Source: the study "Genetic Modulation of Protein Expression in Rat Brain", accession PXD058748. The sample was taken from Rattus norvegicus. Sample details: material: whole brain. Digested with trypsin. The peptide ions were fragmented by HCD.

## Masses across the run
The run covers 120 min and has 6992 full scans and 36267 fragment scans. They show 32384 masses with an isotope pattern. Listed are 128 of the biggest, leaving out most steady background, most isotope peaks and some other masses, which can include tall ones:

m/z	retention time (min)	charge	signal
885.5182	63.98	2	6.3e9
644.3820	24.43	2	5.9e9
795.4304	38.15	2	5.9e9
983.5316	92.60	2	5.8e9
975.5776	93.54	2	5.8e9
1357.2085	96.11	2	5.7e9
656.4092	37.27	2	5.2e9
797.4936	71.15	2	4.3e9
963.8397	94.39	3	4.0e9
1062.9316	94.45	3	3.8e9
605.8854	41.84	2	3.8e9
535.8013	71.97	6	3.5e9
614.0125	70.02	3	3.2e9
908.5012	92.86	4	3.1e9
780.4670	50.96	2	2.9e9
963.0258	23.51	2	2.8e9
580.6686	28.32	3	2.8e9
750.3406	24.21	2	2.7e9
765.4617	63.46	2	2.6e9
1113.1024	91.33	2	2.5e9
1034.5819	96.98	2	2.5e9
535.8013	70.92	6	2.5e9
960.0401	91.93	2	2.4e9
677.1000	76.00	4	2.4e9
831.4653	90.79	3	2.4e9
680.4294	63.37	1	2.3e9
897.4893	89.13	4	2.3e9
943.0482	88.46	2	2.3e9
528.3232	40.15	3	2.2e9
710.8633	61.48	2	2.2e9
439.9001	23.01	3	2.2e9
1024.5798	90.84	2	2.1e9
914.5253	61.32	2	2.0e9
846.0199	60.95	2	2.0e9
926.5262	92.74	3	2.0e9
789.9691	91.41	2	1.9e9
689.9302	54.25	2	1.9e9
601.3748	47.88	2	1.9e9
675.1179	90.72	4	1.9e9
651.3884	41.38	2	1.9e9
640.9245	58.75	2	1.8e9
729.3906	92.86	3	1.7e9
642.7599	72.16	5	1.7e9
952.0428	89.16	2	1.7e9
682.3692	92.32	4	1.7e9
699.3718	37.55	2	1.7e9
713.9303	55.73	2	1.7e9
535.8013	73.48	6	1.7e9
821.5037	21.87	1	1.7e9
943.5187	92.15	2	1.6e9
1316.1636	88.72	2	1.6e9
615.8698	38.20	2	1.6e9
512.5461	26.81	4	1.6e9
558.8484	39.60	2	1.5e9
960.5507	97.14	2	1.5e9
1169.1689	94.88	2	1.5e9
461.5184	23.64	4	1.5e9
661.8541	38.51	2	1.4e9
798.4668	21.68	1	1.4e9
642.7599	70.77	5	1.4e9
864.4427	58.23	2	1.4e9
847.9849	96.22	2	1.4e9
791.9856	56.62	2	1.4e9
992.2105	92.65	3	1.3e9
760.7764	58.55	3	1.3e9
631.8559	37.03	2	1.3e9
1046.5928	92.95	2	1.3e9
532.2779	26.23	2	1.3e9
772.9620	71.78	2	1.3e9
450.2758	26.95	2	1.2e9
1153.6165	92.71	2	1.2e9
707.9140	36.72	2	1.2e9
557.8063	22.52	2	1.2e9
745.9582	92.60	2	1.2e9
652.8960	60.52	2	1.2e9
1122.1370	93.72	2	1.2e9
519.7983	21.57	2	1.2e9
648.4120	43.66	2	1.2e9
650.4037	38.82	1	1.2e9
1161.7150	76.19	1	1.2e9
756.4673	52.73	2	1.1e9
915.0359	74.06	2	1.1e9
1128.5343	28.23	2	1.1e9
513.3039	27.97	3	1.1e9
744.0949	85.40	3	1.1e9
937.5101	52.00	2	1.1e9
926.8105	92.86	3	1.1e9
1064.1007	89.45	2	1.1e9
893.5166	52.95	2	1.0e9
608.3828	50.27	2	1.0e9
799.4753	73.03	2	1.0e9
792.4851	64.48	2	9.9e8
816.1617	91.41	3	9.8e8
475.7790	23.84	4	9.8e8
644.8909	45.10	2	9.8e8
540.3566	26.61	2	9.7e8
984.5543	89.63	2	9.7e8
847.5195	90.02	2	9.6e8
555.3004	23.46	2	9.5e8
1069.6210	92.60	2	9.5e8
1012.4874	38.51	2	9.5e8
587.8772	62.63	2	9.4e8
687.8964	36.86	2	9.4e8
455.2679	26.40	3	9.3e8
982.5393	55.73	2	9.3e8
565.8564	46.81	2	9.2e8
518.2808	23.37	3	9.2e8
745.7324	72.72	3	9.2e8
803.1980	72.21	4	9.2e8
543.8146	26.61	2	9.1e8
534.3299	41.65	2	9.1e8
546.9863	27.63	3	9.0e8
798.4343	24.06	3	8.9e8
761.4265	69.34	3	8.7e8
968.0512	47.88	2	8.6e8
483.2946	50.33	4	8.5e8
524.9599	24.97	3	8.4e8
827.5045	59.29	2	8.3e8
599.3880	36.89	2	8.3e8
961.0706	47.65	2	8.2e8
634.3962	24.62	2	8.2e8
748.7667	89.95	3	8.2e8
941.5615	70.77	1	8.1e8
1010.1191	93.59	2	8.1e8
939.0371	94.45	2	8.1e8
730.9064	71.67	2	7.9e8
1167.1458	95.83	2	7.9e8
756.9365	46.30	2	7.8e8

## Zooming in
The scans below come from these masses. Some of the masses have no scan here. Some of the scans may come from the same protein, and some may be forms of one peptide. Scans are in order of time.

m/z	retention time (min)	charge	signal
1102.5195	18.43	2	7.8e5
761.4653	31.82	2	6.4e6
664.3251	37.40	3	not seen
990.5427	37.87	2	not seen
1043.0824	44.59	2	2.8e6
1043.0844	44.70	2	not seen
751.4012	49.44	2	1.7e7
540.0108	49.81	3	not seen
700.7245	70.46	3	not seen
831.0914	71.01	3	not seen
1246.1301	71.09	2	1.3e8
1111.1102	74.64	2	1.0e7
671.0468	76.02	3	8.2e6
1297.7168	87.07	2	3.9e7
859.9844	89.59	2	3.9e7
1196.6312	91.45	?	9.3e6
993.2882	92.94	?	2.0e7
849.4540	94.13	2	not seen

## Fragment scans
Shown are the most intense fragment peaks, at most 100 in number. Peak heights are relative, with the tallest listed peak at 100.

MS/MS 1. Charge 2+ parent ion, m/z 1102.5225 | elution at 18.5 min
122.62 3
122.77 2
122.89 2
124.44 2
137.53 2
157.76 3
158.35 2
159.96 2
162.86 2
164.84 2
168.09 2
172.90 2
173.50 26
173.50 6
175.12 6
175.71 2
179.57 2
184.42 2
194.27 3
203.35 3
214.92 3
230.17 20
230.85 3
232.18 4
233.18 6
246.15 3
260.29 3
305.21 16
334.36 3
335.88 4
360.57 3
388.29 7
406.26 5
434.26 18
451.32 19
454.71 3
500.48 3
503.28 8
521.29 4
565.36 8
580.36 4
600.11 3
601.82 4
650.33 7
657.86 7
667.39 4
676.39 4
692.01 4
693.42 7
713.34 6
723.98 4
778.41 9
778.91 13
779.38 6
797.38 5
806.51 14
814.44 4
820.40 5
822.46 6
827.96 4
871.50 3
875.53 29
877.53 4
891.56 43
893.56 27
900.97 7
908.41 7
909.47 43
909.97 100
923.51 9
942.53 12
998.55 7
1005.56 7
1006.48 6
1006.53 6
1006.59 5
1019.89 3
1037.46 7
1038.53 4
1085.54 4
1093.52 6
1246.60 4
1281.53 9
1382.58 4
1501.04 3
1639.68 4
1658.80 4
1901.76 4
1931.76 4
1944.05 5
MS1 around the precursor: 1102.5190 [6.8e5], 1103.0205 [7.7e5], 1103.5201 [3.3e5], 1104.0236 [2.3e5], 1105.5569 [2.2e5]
First choice: [+304.2071]-ESEEEEEDTEQNK[+304.2071] - 99%
Source protein: Nucleolar and coiled-body phosphoprotein 1 (Nolc1, P41777)
Annotated peaks: 305.21 = whole tag, 406.26 = a1, 434.26 = b1, 451.32 = y1, 503.28 = b2-18, 521.29 = b2, 565.36 = y2, 650.33 = b3, 676.39 = y3-17, 693.42 = y3, 713.34 = y9^2, 779.38 = b4, 822.46 = y4, 908.41 = b5, 923.51 = y5, 1037.46 = b6, 1038.53 = y6, 1093.52 = prec-18^2, 1281.53 = b8, 1382.58 = b9, 1639.68 = b11

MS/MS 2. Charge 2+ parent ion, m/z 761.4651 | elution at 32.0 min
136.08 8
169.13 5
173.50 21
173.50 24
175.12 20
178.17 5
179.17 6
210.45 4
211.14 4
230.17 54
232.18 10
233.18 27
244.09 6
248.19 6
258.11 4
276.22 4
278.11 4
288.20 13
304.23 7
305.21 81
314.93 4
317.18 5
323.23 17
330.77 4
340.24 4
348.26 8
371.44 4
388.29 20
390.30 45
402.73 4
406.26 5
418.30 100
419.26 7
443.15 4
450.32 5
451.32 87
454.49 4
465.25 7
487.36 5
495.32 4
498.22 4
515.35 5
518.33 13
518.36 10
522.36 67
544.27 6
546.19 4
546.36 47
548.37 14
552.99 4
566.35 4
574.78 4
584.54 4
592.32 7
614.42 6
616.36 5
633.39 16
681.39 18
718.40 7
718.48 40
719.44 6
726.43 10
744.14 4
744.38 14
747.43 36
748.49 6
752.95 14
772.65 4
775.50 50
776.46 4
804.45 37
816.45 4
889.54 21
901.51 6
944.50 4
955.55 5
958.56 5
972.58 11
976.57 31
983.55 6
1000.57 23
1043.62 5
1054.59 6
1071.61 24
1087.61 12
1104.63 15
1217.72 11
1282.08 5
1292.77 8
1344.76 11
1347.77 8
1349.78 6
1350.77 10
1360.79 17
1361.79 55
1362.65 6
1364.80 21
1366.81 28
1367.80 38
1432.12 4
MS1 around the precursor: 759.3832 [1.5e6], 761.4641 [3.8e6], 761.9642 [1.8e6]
First choice: [+304.2071]-LQSNGPVAK[+304.2071] - 99%
Source protein: Nucleolar and coiled-body phosphoprotein 1 (Nolc1, P41777)
Annotated peaks: 305.21 = whole tag, 390.30 = a1, 418.30 = b1, 451.32 = y1, 518.36 = a2, 522.36 = y2, 546.36 = b2, 616.36 = b3-17, 633.39 = b3, 718.48 = y4, 719.44 = a4, 747.43 = b4, 752.95 = prec-17^2, 775.50 = y5, 776.46 = a5, 804.45 = b5, 889.54 = y6, 901.51 = b6, 958.56 = y7-18, 972.58 = a7, 976.57 = y7, 983.55 = b7-17, 1000.57 = b7, 1043.62 = a8, 1054.59 = b8-17, 1071.61 = b8, 1087.61 = y8-17, 1104.63 = y8

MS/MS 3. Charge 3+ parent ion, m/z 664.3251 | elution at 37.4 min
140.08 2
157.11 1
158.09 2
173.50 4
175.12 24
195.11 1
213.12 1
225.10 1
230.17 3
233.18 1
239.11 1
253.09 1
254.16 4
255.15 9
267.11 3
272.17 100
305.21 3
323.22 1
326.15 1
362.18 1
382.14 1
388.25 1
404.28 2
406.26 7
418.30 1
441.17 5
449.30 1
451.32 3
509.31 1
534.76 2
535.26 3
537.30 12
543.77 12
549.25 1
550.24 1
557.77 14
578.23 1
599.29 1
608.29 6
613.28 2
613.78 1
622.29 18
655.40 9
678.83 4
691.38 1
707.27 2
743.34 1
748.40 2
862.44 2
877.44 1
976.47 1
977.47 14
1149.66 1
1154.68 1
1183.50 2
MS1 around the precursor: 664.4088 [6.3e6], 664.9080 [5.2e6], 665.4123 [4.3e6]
First choice: [+304.2071]-TMPGGNDHEIFTDPR - 99%
Source protein: Phosphomannomutase (Pmm2, B5DF46)
Annotated peaks: 157.11 = y1-18, 158.09 = y1-17, 175.12 = y1, 225.10 = int DH-28, 239.11 = int HE-28, 253.09 = int DH, 254.16 = y2-18, 255.15 = y2-17, 267.11 = int HE, 272.17 = y2, 305.21 = whole tag, 326.15 = int PGGN, 382.14 = int DHE, 406.26 = b1, 441.17 = int PGGND, 509.31 = a2, 537.30 = b2, 549.25 = b8-17^2, 557.77 = b8^2, 578.23 = int PGGNDH, 613.28 = b9-18^2, 613.78 = b9-17^2, 622.29 = b9^2, 678.83 = b10^2, 691.38 = b4, 748.40 = b5, 862.44 = b6, 877.44 = y7, 977.47 = b7

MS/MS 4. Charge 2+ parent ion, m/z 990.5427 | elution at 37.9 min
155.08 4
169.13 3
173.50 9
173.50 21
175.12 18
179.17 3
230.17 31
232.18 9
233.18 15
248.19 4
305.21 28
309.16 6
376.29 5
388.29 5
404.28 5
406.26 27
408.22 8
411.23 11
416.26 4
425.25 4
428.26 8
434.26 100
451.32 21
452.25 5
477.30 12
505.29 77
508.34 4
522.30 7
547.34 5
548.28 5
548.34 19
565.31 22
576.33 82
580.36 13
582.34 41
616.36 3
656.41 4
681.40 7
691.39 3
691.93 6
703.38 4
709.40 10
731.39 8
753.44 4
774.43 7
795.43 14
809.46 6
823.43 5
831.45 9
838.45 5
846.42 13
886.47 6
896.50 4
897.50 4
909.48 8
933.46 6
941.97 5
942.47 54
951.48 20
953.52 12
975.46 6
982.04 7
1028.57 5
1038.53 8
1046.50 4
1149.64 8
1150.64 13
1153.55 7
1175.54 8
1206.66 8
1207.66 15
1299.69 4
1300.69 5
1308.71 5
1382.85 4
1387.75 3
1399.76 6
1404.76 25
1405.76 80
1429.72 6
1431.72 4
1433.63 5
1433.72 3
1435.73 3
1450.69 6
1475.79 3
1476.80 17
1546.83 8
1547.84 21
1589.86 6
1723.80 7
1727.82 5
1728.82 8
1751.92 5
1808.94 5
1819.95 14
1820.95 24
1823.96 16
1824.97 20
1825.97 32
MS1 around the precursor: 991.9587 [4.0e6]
First choice: [+304.2071]-EAAPTGPVGSGAVPGPGVR - 99%
Source protein: Neuronal tyrosine-phosphorylated phosphoinositide-3-kinase adaptor 1 (Nyap1, D3ZDP7)
Annotated peaks: 155.08 = int GP, 175.12 = y1, 305.21 = whole tag, 309.16 = int PGPG, 406.26 = a1, 408.22 = int PGPGV, 411.23 = y4-17, 428.26 = y4, 434.26 = b1, 452.25 = int PTGPV, 477.30 = a2, 505.29 = b2, 548.34 = a3, 565.31 = y6-17, 576.33 = b3, 582.34 = y6, 681.40 = y7, 774.43 = b5, 809.46 = y9, 831.45 = b6, 896.50 = y10, 897.50 = y10 iso1, 953.52 = y11, 1149.64 = y13, 1206.66 = y14, 1299.69 = b12, 1300.69 = b12 iso1, 1404.76 = y16, 1475.79 = y17, 1546.83 = y18

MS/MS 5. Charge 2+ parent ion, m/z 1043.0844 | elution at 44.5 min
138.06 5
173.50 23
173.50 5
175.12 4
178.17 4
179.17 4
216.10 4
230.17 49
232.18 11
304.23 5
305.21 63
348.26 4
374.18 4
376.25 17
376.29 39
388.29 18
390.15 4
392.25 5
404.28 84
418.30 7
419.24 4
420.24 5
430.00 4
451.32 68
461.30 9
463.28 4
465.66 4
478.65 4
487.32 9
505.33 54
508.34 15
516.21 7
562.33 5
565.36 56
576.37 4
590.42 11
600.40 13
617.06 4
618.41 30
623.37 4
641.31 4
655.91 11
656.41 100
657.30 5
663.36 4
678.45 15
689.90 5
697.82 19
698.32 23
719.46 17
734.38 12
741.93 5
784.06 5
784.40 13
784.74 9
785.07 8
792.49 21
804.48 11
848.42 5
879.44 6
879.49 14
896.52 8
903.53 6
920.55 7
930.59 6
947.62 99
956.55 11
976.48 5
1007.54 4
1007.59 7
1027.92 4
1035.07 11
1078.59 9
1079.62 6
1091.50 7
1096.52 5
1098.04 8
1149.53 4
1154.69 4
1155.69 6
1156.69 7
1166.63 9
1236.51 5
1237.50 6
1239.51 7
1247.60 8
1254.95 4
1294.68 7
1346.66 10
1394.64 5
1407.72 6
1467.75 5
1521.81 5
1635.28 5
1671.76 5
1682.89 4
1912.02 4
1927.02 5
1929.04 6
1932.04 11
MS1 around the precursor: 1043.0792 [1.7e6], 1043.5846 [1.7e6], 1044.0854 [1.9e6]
First choice: [+304.2071]-VTITC[+57.0215]QASQNINK[+304.2071] - 99%
Source protein: RCG53365 (rCG_53365, A6KN06)
Annotated peaks: 305.21 = whole tag, 376.29 = a1, 390.15 = int TC[+57.0215]Q, 404.28 = b1, 451.32 = y1, 487.32 = b2-18, 505.33 = b2, 565.36 = y2, 590.42 = a3, 600.40 = b3-18, 618.41 = b3, 678.45 = y3, 719.46 = b4, 734.38 = y10^2, 792.49 = y4, 879.49 = b5, 903.53 = y5-17, 920.55 = y5, 1007.54 = b6, 1007.59 = y6, 1078.59 = b7, 1407.72 = b10, 1467.75 = y10

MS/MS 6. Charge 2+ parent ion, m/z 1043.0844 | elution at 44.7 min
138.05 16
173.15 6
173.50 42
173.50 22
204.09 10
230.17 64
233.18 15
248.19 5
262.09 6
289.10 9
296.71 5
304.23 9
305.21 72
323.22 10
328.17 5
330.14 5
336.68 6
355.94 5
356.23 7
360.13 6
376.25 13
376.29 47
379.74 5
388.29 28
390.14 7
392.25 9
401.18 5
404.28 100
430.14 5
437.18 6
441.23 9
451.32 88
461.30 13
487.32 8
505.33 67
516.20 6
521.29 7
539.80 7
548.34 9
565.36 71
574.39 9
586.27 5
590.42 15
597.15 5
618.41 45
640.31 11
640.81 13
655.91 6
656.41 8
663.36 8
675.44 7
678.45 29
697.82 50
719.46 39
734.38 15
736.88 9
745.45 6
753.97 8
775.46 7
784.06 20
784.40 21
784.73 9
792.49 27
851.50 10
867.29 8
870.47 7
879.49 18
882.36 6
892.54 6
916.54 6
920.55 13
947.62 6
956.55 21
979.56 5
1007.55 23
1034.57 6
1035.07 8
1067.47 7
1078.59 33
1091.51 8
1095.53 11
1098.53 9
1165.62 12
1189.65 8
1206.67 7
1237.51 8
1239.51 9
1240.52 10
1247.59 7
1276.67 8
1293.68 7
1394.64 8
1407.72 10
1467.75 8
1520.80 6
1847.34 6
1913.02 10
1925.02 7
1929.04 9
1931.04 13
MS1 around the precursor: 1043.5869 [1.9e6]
The same precursor as scan 5 and at about the same time. Recurring here: that scan's b10, y1, y2, y3, y4, y5, y10 and y10^2.
First choice: [+304.2071]-VTITC[+57.0215]QASQNINK[+304.2071] - 99%
Source protein: RCG53365 (rCG_53365, A6KN06)
Annotated peaks: 262.09 = int TC[+57.0215], 289.10 = int C[+57.0215]Q, 305.21 = whole tag, 330.14 = int SQN, 360.13 = int C[+57.0215]QA, 376.29 = a1, 390.14 = int TC[+57.0215]Q, 401.18 = int ASQN, 404.28 = b1, 451.32 = y1, 487.32 = b2-18, 505.33 = b2, 548.34 = y2-17, 565.36 = y2, 590.42 = a3, 618.41 = b3, 678.45 = y3, 719.46 = b4, 734.38 = y10^2, 775.46 = y4-17, 792.49 = y4, 851.50 = a5, 879.49 = b5, 920.55 = y5, 979.56 = a6, 1007.55 = b6, 1034.57 = prec-17^2, 1035.07 = prec-17^2 iso1, 1078.59 = b7, 1165.62 = b8, 1189.65 = y8-17, 1206.67 = y8, 1293.68 = b9, 1407.72 = b10, 1467.75 = y10, 1520.80 = b11

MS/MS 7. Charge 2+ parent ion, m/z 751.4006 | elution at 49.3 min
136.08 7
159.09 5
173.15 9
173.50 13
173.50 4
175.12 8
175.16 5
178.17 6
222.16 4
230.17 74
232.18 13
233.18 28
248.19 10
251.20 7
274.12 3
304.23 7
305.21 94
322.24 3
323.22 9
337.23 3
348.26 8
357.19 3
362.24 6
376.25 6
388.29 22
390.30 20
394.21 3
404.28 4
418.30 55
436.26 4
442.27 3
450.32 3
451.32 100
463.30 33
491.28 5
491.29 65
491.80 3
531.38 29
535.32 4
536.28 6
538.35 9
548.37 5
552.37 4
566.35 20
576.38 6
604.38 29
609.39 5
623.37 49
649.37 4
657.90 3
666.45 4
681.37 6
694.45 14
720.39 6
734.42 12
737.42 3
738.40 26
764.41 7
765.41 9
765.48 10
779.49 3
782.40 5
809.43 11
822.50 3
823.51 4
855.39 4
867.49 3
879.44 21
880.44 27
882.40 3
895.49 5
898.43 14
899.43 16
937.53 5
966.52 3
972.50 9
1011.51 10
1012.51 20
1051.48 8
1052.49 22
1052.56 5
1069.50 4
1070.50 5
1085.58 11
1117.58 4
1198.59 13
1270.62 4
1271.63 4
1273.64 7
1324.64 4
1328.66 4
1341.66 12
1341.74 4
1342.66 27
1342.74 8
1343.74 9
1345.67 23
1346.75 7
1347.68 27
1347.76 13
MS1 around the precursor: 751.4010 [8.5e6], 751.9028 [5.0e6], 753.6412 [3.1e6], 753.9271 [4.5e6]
First choice: [+304.2071]-WLC[+57.0215]DGDK[+304.2071] - 99%
Source protein: Prolow-density lipoprotein receptor-related protein 1 (Lrp1, G3V928)
Annotated peaks: 159.09 = immonium W, 305.21 = whole tag, 451.32 = y1, 463.30 = a1, 491.29 = b1, 566.35 = y2, 576.38 = a2, 604.38 = b2, 623.37 = y3, 720.39 = y4-18, 738.40 = y4, 764.41 = b3, 879.44 = b4, 898.43 = y5, 899.43 = y5 iso1, 1011.51 = y6, 1051.48 = b6

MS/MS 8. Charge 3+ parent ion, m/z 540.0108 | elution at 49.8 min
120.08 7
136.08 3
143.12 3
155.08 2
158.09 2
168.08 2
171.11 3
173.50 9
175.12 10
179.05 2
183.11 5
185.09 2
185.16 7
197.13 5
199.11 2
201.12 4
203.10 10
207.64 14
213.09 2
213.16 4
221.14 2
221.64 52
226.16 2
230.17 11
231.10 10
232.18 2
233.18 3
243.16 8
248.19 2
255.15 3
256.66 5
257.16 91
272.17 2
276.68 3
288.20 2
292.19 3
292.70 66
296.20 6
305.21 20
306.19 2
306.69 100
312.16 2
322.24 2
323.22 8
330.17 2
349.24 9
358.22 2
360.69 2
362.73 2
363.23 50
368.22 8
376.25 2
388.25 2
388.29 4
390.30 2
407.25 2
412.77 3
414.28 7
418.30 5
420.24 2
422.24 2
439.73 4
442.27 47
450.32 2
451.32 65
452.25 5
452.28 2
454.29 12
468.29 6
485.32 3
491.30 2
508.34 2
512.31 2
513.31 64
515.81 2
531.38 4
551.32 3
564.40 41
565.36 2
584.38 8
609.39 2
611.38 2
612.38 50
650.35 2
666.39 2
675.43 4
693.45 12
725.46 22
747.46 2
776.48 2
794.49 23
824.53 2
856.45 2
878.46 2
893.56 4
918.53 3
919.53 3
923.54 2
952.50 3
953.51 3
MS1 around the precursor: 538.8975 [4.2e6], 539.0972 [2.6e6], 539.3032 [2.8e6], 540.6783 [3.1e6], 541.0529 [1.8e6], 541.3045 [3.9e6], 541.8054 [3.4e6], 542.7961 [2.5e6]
First choice: [+304.2071]-HAVLVTELK[+304.2071] - 99%
Source protein: Janus kinase and microtubule interacting protein 3 (Jakmip3, D3ZXX4)
Annotated peaks: 143.12 = int AV-28, 171.11 = int AV, 183.11 = int VT-18, 185.16 = int VL-28, 201.12 = int VT, 203.10 = int TE-28, 213.09 = int TE-18, 213.16 = int VL, 221.64 = b1^2, 226.16 = y1^2, 231.10 = int TE, 257.16 = b2^2, 305.21 = whole tag, 306.69 = b3^2, 312.16 = int VTE-18, 330.17 = int VTE, 363.23 = b4^2, 412.77 = b5^2, 414.28 = a1, 442.27 = b1, 451.32 = y1, 454.29 = b6-18^2, 485.32 = a2, 513.31 = b2, 564.40 = y2, 584.38 = a3, 612.38 = b3, 675.43 = y3-18, 693.45 = y3, 725.46 = b4, 776.48 = y4-18, 794.49 = y4, 824.53 = b5, 893.56 = y5

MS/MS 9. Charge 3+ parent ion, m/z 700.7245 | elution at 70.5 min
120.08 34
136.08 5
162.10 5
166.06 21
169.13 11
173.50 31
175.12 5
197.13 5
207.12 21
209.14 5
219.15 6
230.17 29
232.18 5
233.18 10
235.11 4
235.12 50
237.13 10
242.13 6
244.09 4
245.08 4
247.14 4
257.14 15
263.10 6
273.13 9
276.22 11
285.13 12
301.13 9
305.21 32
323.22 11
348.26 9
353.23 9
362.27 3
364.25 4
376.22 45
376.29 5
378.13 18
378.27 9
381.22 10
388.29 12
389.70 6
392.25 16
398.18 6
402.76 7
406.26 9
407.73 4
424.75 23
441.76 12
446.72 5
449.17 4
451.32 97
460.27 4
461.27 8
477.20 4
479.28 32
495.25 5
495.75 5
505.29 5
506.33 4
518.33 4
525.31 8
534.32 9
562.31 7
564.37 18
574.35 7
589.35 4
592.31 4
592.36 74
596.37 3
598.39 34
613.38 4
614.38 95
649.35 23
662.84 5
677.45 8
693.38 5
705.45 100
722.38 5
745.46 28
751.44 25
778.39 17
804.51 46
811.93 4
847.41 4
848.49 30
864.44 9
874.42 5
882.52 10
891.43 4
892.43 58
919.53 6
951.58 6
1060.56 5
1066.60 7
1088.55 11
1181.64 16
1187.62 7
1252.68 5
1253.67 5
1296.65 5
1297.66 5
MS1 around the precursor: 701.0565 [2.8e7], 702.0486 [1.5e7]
First choice: [+304.2071]-SSILVFDDAPHYK[+304.2071] - 99%
Source protein: Sacsin (Sacs, D4A1D3)
Annotated peaks: 120.08 = immonium F, 136.08 = immonium Y, 207.12 = int PH-28, 219.15 = int VF-28, 235.11 = int FD-28, 235.12 = int PH, 247.14 = int VF, 263.10 = int FD, 273.13 = int HY-28, 301.13 = int HY, 305.21 = whole tag, 364.25 = a1, 376.22 = y3^2, 378.13 = int FDD, 392.25 = b1, 398.18 = int PHY, 424.75 = y4^2, 449.17 = int FDDA, 451.32 = y1, 460.27 = y5^2, 461.27 = b2-18, 477.20 = int VFDD, 479.28 = b2, 564.37 = a3, 574.35 = b3-18, 592.36 = b3, 596.37 = y2-18, 614.38 = y2, 677.45 = a4, 705.45 = b4, 751.44 = y3, 804.51 = b5, 848.49 = y4, 919.53 = y5, 951.58 = b6, 1066.60 = b7, 1181.64 = b8, 1252.68 = b9, 1253.67 = b9 iso1, 1296.65 = y8, 1297.66 = y8 iso1

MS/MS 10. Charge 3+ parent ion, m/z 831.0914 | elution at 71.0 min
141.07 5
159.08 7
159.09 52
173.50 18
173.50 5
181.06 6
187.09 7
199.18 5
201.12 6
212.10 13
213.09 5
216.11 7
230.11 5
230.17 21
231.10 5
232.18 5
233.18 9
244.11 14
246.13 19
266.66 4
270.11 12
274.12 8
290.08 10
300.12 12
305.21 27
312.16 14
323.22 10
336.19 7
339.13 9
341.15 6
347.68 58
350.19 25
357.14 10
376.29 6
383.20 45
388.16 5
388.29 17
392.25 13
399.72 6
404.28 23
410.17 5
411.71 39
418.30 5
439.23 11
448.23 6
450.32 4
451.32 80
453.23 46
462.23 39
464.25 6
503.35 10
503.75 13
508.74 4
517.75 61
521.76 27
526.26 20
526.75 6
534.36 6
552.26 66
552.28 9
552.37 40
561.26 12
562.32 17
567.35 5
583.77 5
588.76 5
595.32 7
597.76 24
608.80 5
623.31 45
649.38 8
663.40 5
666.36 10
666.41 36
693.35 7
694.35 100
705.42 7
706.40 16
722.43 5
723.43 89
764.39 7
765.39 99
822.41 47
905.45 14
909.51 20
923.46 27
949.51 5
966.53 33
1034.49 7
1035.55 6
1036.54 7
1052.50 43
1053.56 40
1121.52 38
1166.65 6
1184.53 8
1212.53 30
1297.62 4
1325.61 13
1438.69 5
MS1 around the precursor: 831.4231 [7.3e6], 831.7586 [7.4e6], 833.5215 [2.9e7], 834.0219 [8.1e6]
First choice: [+304.2071]-SC[+57.0215]AAAGTEC[+57.0215]LISGWGNTK[+304.2071] - 99%
Source protein: Trypsin (P00761, Sus scrofa), a common contaminant
Annotated peaks: 141.07 = int GT-18, 159.08 = int GT, 159.09 = immonium W, 201.12 = int IS, 212.10 = int AGT-18, 213.09 = int TE-18, 216.11 = int GW-28, 230.11 = int AGT, 231.10 = int TE, 244.11 = int GW, 246.13 = int C[+57.0215]L-28, 274.12 = int C[+57.0215]L, 290.08 = int EC[+57.0215], 305.21 = whole tag, 388.16 = int SGWG, 392.25 = b1, 451.32 = y1, 534.36 = y2-18, 552.28 = b2, 552.37 = y2, 595.32 = a3, 623.31 = b3, 649.38 = y3-17, 666.36 = a4, 666.41 = y3, 694.35 = b4, 705.42 = y4-18, 706.40 = y4-17, 723.43 = y4, 765.39 = b5, 822.41 = b6, 905.45 = b7-18, 909.51 = y5, 923.46 = b7, 949.51 = y6-17, 966.53 = y6, 1034.49 = b8-18, 1035.55 = y7-18, 1036.54 = y7-17, 1052.50 = b8, 1053.56 = y7, 1166.65 = y8, 1184.53 = a9, 1212.53 = b9, 1297.62 = a10, 1325.61 = b10, 1438.69 = b11

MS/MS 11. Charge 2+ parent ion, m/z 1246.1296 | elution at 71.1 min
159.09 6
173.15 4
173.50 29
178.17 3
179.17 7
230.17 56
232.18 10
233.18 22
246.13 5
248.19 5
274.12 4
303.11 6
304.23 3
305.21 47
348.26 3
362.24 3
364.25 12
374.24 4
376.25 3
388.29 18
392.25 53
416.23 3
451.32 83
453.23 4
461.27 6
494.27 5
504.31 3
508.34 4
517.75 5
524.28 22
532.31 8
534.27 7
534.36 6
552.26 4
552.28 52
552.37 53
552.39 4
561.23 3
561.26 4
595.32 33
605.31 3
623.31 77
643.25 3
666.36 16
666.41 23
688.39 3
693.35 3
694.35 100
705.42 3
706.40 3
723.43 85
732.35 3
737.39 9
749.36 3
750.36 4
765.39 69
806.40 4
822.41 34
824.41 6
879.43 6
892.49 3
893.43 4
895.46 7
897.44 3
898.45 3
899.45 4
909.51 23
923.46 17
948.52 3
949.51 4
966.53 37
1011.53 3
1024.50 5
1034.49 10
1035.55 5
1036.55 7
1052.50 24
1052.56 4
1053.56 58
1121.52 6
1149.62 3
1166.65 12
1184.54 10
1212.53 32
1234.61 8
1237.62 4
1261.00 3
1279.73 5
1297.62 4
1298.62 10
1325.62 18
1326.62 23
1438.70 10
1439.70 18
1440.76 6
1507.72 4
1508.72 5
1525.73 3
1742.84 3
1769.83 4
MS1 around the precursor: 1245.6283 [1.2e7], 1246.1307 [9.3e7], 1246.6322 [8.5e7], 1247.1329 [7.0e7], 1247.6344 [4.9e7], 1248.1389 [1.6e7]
The same neutral mass as scan 10, in a different charge state and at about the same time. Recurring here: that scan's y1, y2, y3, y4, y5, y6, y7 and y8.
First choice: [+304.2071]-SC[+57.0215]AAAGTEC[+57.0215]LISGWGNTK[+304.2071] - 99%
Source protein: Trypsin (P00761, Sus scrofa), a common contaminant
Annotated peaks: 159.09 = immonium W, 246.13 = int C[+57.0215]L-28, 274.12 = int C[+57.0215]L, 303.11 = int C[+57.0215]AA, 305.21 = whole tag, 364.25 = a1, 392.25 = b1, 451.32 = y1, 524.28 = a2, 534.27 = b2-18, 534.36 = y2-18, 552.28 = b2, 552.37 = y2, 595.32 = a3, 605.31 = b3-18, 623.31 = b3, 666.36 = a4, 666.41 = y3, 694.35 = b4, 705.42 = y4-18, 706.40 = y4-17, 723.43 = y4, 737.39 = a5, 765.39 = b5, 822.41 = b6, 892.49 = y5-17, 895.46 = a7, 909.51 = y5, 923.46 = b7, 948.52 = y6-18, 949.51 = y6-17, 966.53 = y6, 1024.50 = a8, 1034.49 = b8-18, 1035.55 = y7-18, 1036.55 = y7-17, 1052.50 = b8, 1053.56 = y7, 1149.62 = y8-17, 1166.65 = y8, 1184.54 = a9, 1212.53 = b9, 1237.62 = prec-17^2, 1279.73 = y9, 1297.62 = a10, 1325.62 = b10, 1326.62 = b10 iso1, 1438.70 = b11, 1507.72 = b12-18, 1508.72 = b12-18 iso1, 1525.73 = b12

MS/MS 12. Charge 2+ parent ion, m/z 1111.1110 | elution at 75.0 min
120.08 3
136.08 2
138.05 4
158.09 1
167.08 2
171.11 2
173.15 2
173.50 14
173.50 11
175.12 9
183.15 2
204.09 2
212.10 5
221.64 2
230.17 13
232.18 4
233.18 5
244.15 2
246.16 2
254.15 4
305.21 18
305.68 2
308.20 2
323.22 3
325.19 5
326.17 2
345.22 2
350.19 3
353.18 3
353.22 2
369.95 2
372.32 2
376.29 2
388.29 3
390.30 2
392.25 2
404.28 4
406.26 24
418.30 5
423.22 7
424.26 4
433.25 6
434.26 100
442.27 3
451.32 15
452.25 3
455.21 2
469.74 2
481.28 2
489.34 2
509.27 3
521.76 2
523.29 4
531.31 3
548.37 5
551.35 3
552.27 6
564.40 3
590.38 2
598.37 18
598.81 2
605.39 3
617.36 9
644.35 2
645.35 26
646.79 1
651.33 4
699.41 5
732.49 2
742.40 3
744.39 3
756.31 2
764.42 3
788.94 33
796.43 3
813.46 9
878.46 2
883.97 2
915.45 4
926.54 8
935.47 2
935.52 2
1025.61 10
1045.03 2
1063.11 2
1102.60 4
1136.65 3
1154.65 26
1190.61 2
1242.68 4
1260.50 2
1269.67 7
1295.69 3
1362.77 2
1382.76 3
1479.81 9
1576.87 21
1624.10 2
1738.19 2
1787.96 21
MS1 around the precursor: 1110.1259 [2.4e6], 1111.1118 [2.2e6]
First choice: [+304.2071]-EPNPPIDEVINTPGVVAR - 99%
Source protein: Importin subunit alpha-5 (Kpna1, P83953)
Annotated peaks: 158.09 = y1-17, 171.11 = int VA, 175.12 = y1, 212.10 = int PN, 246.16 = y2, 254.15 = int PGV, 305.21 = whole tag, 308.20 = int PPI, 326.17 = int PID, 345.22 = y3, 353.22 = int PGVV, 406.26 = a1, 423.22 = int PPID, 424.26 = int PGVVA, 434.26 = b1, 455.21 = int PIDE, 531.31 = b2, 552.27 = int PPIDE, 598.37 = y6, 617.36 = a3, 645.35 = b3, 651.33 = int PPIDEV, 699.41 = y7, 742.40 = b4, 788.94 = y15^2, 796.43 = y8-17, 813.46 = y8, 926.54 = y9, 935.52 = b6-17, 1025.61 = y10, 1102.60 = prec-17^2, 1136.65 = y11-18, 1154.65 = y11, 1269.67 = y12, 1295.69 = b9, 1382.76 = y13, 1479.81 = y14, 1576.87 = y15, 1787.96 = y17

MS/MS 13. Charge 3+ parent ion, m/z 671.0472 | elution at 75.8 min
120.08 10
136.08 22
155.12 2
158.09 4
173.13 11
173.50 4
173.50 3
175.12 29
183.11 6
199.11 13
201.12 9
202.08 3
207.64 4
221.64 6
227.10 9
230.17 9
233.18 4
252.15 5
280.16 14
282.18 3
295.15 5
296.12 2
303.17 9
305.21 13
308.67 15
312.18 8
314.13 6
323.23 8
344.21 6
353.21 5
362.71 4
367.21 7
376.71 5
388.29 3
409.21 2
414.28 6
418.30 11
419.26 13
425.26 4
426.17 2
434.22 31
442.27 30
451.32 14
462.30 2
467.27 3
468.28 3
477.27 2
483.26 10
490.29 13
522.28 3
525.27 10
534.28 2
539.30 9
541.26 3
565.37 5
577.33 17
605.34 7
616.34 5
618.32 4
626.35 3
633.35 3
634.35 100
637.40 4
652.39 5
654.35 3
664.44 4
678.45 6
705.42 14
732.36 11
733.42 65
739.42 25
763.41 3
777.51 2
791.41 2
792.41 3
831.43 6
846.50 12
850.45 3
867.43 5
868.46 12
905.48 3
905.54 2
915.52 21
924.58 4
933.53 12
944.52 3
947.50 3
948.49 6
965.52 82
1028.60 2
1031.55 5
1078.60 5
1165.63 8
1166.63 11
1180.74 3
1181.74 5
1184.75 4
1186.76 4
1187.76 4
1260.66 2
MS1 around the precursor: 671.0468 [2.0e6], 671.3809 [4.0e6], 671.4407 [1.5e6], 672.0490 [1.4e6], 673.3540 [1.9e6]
First choice: [+304.2071]-NASGVLSLPESLNLHR - 99%
Source protein: Ankyrin repeat- and BTB/POZ domain-containing protein 3 (Abtb3, D4AC89)
Annotated peaks: 158.09 = y1-17, 173.13 = int LS-28, 175.12 = y1, 183.11 = int LS-18, 199.11 = int PE-28, 201.12 = int LS, 227.10 = int PE, 295.15 = y2-17, 296.12 = int PES-18, 305.21 = whole tag, 312.18 = y2, 314.13 = int PES, 419.26 = b1, 425.26 = y3, 462.30 = a2, 483.26 = y8^2, 490.29 = b2, 522.28 = y4-17, 539.30 = y4, 541.26 = int PESLN, 577.33 = b3, 616.34 = b4-18, 634.35 = b4, 652.39 = y5, 654.35 = int PESLNL, 705.42 = a5, 733.42 = b5, 739.42 = y6, 846.50 = b6, 850.45 = y7-18, 868.46 = y7, 905.54 = a7, 915.52 = b7-18, 933.53 = b7, 947.50 = y8-18, 948.49 = y8-17, 965.52 = y8, 1028.60 = b8-18, 1078.60 = y9, 1165.63 = y10, 1166.63 = y10 iso1

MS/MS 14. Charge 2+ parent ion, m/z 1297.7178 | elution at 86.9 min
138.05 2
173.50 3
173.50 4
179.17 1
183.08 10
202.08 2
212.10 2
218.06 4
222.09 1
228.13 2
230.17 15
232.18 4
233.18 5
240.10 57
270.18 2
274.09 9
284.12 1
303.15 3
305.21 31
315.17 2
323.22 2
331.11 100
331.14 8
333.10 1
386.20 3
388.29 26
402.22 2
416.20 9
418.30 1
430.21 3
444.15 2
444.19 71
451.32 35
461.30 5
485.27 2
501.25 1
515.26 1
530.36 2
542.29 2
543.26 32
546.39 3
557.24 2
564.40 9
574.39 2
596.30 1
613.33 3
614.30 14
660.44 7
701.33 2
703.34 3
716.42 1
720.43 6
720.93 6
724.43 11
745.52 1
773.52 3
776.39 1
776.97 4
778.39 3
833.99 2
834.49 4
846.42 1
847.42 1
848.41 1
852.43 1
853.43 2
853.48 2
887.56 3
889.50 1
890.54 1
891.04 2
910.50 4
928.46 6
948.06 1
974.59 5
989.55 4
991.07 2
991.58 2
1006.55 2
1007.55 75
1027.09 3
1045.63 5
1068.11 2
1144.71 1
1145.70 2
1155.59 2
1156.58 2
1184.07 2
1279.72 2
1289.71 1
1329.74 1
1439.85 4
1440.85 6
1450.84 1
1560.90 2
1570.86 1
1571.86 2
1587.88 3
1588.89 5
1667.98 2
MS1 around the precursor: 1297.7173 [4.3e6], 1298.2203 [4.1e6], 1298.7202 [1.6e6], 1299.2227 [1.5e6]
First choice: [+42.0106]-AC[+57.0215]GLVASNLNLK[+304.2071]PGEC[+57.0215]LK[+304.2071] - 99%
Source protein: Galectin-1 (Lgals1, P11762)
Annotated peaks: 202.08 = int SN, 218.06 = int C[+57.0215]G, 228.13 = int NL, 270.18 = int GLV, 274.09 = b2, 284.12 = int PGE, 305.21 = whole tag, 315.17 = int SNL, 331.11 = b3, 331.14 = int C[+57.0215]GL, 386.20 = int ASNL, 416.20 = a4, 430.21 = int C[+57.0215]GLV, 444.15 = int PGEC[+57.0215], 444.19 = b4, 451.32 = y1, 515.26 = a5, 530.36 = int K[+304.2071]P, 543.26 = b5, 546.39 = y2-18, 557.24 = int PGEC[+57.0215]L, 564.40 = y2, 614.30 = b6, 660.44 = int NLK[+304.2071], 701.33 = b7, 716.42 = int K[+304.2071]PGE, 724.43 = y3, 773.52 = int LNLK[+304.2071], 833.99 = y9^2, 834.49 = y9^2 iso1, 853.48 = y4, 890.54 = y10^2, 891.04 = y10^2 iso1, 910.50 = y5, 928.46 = b9, 989.55 = y6-18, 991.07 = y12^2, 991.58 = y12^2 iso1, 1007.55 = y6, 1155.59 = b11, 1156.58 = b11 iso1, 1439.85 = y7, 1440.85 = y7 iso1, 1570.86 = b12-17, 1571.86 = b12-17 iso1, 1587.88 = b12, 1588.89 = b12 iso1

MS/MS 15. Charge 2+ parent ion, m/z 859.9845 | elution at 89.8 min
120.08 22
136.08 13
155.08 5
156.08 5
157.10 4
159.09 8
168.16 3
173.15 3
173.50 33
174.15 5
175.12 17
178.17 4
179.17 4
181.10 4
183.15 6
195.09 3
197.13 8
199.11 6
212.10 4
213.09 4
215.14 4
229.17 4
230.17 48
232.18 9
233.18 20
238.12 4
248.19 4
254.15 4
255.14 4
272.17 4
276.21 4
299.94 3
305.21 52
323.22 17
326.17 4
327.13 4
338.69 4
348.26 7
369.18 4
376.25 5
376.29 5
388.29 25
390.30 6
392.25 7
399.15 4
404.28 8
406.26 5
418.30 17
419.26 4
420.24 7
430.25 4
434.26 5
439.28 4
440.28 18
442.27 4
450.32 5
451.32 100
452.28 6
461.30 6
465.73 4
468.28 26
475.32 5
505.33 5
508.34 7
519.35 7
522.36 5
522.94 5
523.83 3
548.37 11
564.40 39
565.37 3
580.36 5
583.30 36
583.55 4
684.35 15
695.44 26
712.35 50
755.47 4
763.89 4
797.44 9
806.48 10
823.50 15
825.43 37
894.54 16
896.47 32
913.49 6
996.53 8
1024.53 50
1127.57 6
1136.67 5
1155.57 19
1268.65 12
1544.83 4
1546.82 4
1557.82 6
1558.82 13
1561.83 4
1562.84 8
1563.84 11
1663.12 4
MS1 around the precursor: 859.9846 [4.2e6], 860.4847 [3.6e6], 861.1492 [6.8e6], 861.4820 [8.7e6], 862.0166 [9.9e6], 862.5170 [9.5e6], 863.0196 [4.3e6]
First choice: [+304.2071]-YDELAQMLK[+304.2071] - 99%
Source protein: Monoglyceride lipase (Mgll, Q8R431)
Annotated peaks: 136.08 = immonium Y, 305.21 = whole tag, 440.28 = a1, 451.32 = y1, 468.28 = b1, 564.40 = y2, 583.30 = b2, 684.35 = a3, 695.44 = y3, 712.35 = b3, 797.44 = a4, 806.48 = y4-17, 823.50 = y4, 825.43 = b4, 894.54 = y5, 896.47 = b5, 996.53 = a6, 1024.53 = b6, 1127.57 = a7, 1136.67 = y7, 1155.57 = b7, 1268.65 = b8

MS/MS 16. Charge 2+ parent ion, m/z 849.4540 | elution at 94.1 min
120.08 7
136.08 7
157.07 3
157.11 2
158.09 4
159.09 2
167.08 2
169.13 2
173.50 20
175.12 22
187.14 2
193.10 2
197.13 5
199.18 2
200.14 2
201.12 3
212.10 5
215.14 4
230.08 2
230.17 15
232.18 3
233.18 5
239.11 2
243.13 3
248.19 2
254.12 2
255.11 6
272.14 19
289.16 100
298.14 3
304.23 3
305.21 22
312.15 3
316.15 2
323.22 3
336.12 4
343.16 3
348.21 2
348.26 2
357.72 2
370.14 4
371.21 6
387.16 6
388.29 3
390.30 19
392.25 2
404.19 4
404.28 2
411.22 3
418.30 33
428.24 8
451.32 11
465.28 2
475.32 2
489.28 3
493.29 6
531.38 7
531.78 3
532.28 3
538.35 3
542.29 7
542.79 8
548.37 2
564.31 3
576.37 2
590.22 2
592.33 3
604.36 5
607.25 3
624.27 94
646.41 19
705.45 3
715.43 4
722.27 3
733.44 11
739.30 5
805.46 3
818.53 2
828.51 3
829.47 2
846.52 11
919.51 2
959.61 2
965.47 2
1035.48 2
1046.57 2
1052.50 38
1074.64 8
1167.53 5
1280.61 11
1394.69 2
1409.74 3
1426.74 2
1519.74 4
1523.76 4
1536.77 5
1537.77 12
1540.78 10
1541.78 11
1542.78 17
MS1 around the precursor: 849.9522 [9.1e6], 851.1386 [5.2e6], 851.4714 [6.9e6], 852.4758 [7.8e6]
First choice: [+304.2071]-ILDSLLDGYDNR - 99%
Source protein: Gamma-aminobutyric acid receptor subunit alpha-4 (Gabra4, P28471)
Annotated peaks: 136.08 = immonium Y, 157.11 = y1-18, 158.09 = y1-17, 175.12 = y1, 201.12 = int SL, 230.08 = int DN, 272.14 = y2-17, 289.16 = y2, 298.14 = int LDS-18, 305.21 = whole tag, 316.15 = int LDS, 336.12 = int DGY, 387.16 = y3-17, 390.30 = a1, 404.19 = y3, 418.30 = b1, 531.38 = b2, 607.25 = y5-17, 624.27 = y5, 646.41 = b3, 705.45 = a4, 715.43 = b4-18, 722.27 = y6-17, 733.44 = b4, 739.30 = y6, 818.53 = a5, 828.51 = b5-18, 846.52 = b5, 959.61 = b6, 965.47 = y8, 1035.48 = y9-17, 1052.50 = y9, 1074.64 = b7, 1167.53 = y10, 1280.61 = y11, 1409.74 = b10

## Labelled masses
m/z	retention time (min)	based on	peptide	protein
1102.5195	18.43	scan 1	[+304.2071]-ESEEEEEDTEQNK[+304.2071]	Nolc1
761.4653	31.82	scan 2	[+304.2071]-LQSNGPVAK[+304.2071]	Nolc1
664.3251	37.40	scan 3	[+304.2071]-TMPGGNDHEIFTDPR	Pmm2
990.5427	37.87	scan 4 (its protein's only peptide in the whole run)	[+304.2071]-EAAPTGPVGSGAVPGPGVR	Nyap1 (rests on one peptide)
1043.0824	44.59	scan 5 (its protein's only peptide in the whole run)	[+304.2071]-VTITC[+57.0215]QASQNINK[+304.2071]	RCG53365 (A6KN06) (rests on one peptide)
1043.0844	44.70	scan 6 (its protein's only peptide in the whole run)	[+304.2071]-VTITC[+57.0215]QASQNINK[+304.2071]	RCG53365 (A6KN06) (rests on one peptide)
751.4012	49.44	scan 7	[+304.2071]-WLC[+57.0215]DGDK[+304.2071]	Lrp1
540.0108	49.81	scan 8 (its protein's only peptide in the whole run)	[+304.2071]-HAVLVTELK[+304.2071]	Jakmip3 (rests on one peptide)
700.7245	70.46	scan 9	[+304.2071]-SSILVFDDAPHYK[+304.2071]	Sacs
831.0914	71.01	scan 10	[+304.2071]-SC[+57.0215]AAAGTEC[+57.0215]LISGWGNTK[+304.2071]	Trypsin (P00761) of Sus scrofa, a contaminant
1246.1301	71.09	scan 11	[+304.2071]-SC[+57.0215]AAAGTEC[+57.0215]LISGWGNTK[+304.2071]	Trypsin (P00761) of Sus scrofa, a contaminant
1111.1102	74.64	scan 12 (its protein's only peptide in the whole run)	[+304.2071]-EPNPPIDEVINTPGVVAR	Kpna1 (rests on one peptide)
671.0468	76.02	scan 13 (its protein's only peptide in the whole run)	[+304.2071]-NASGVLSLPESLNLHR	Abtb3 (rests on one peptide)
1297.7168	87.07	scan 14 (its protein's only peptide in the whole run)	[+42.0106]-AC[+57.0215]GLVASNLNLK[+304.2071]PGEC[+57.0215]LK[+304.2071]	Lgals1 (rests on one peptide)
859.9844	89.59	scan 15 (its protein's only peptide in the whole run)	[+304.2071]-YDELAQMLK[+304.2071]	Mgll (rests on one peptide)
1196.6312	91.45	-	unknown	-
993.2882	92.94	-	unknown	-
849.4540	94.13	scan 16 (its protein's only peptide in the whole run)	[+304.2071]-ILDSLLDGYDNR	Gabra4 (rests on one peptide)

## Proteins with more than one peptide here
- Scans 1 and 2: 2 peptides of Nucleolar and coiled-body phosphoprotein 1 (Nolc1, P41777). These scans cover residues 68-76 and 566-578 of its 704 residues.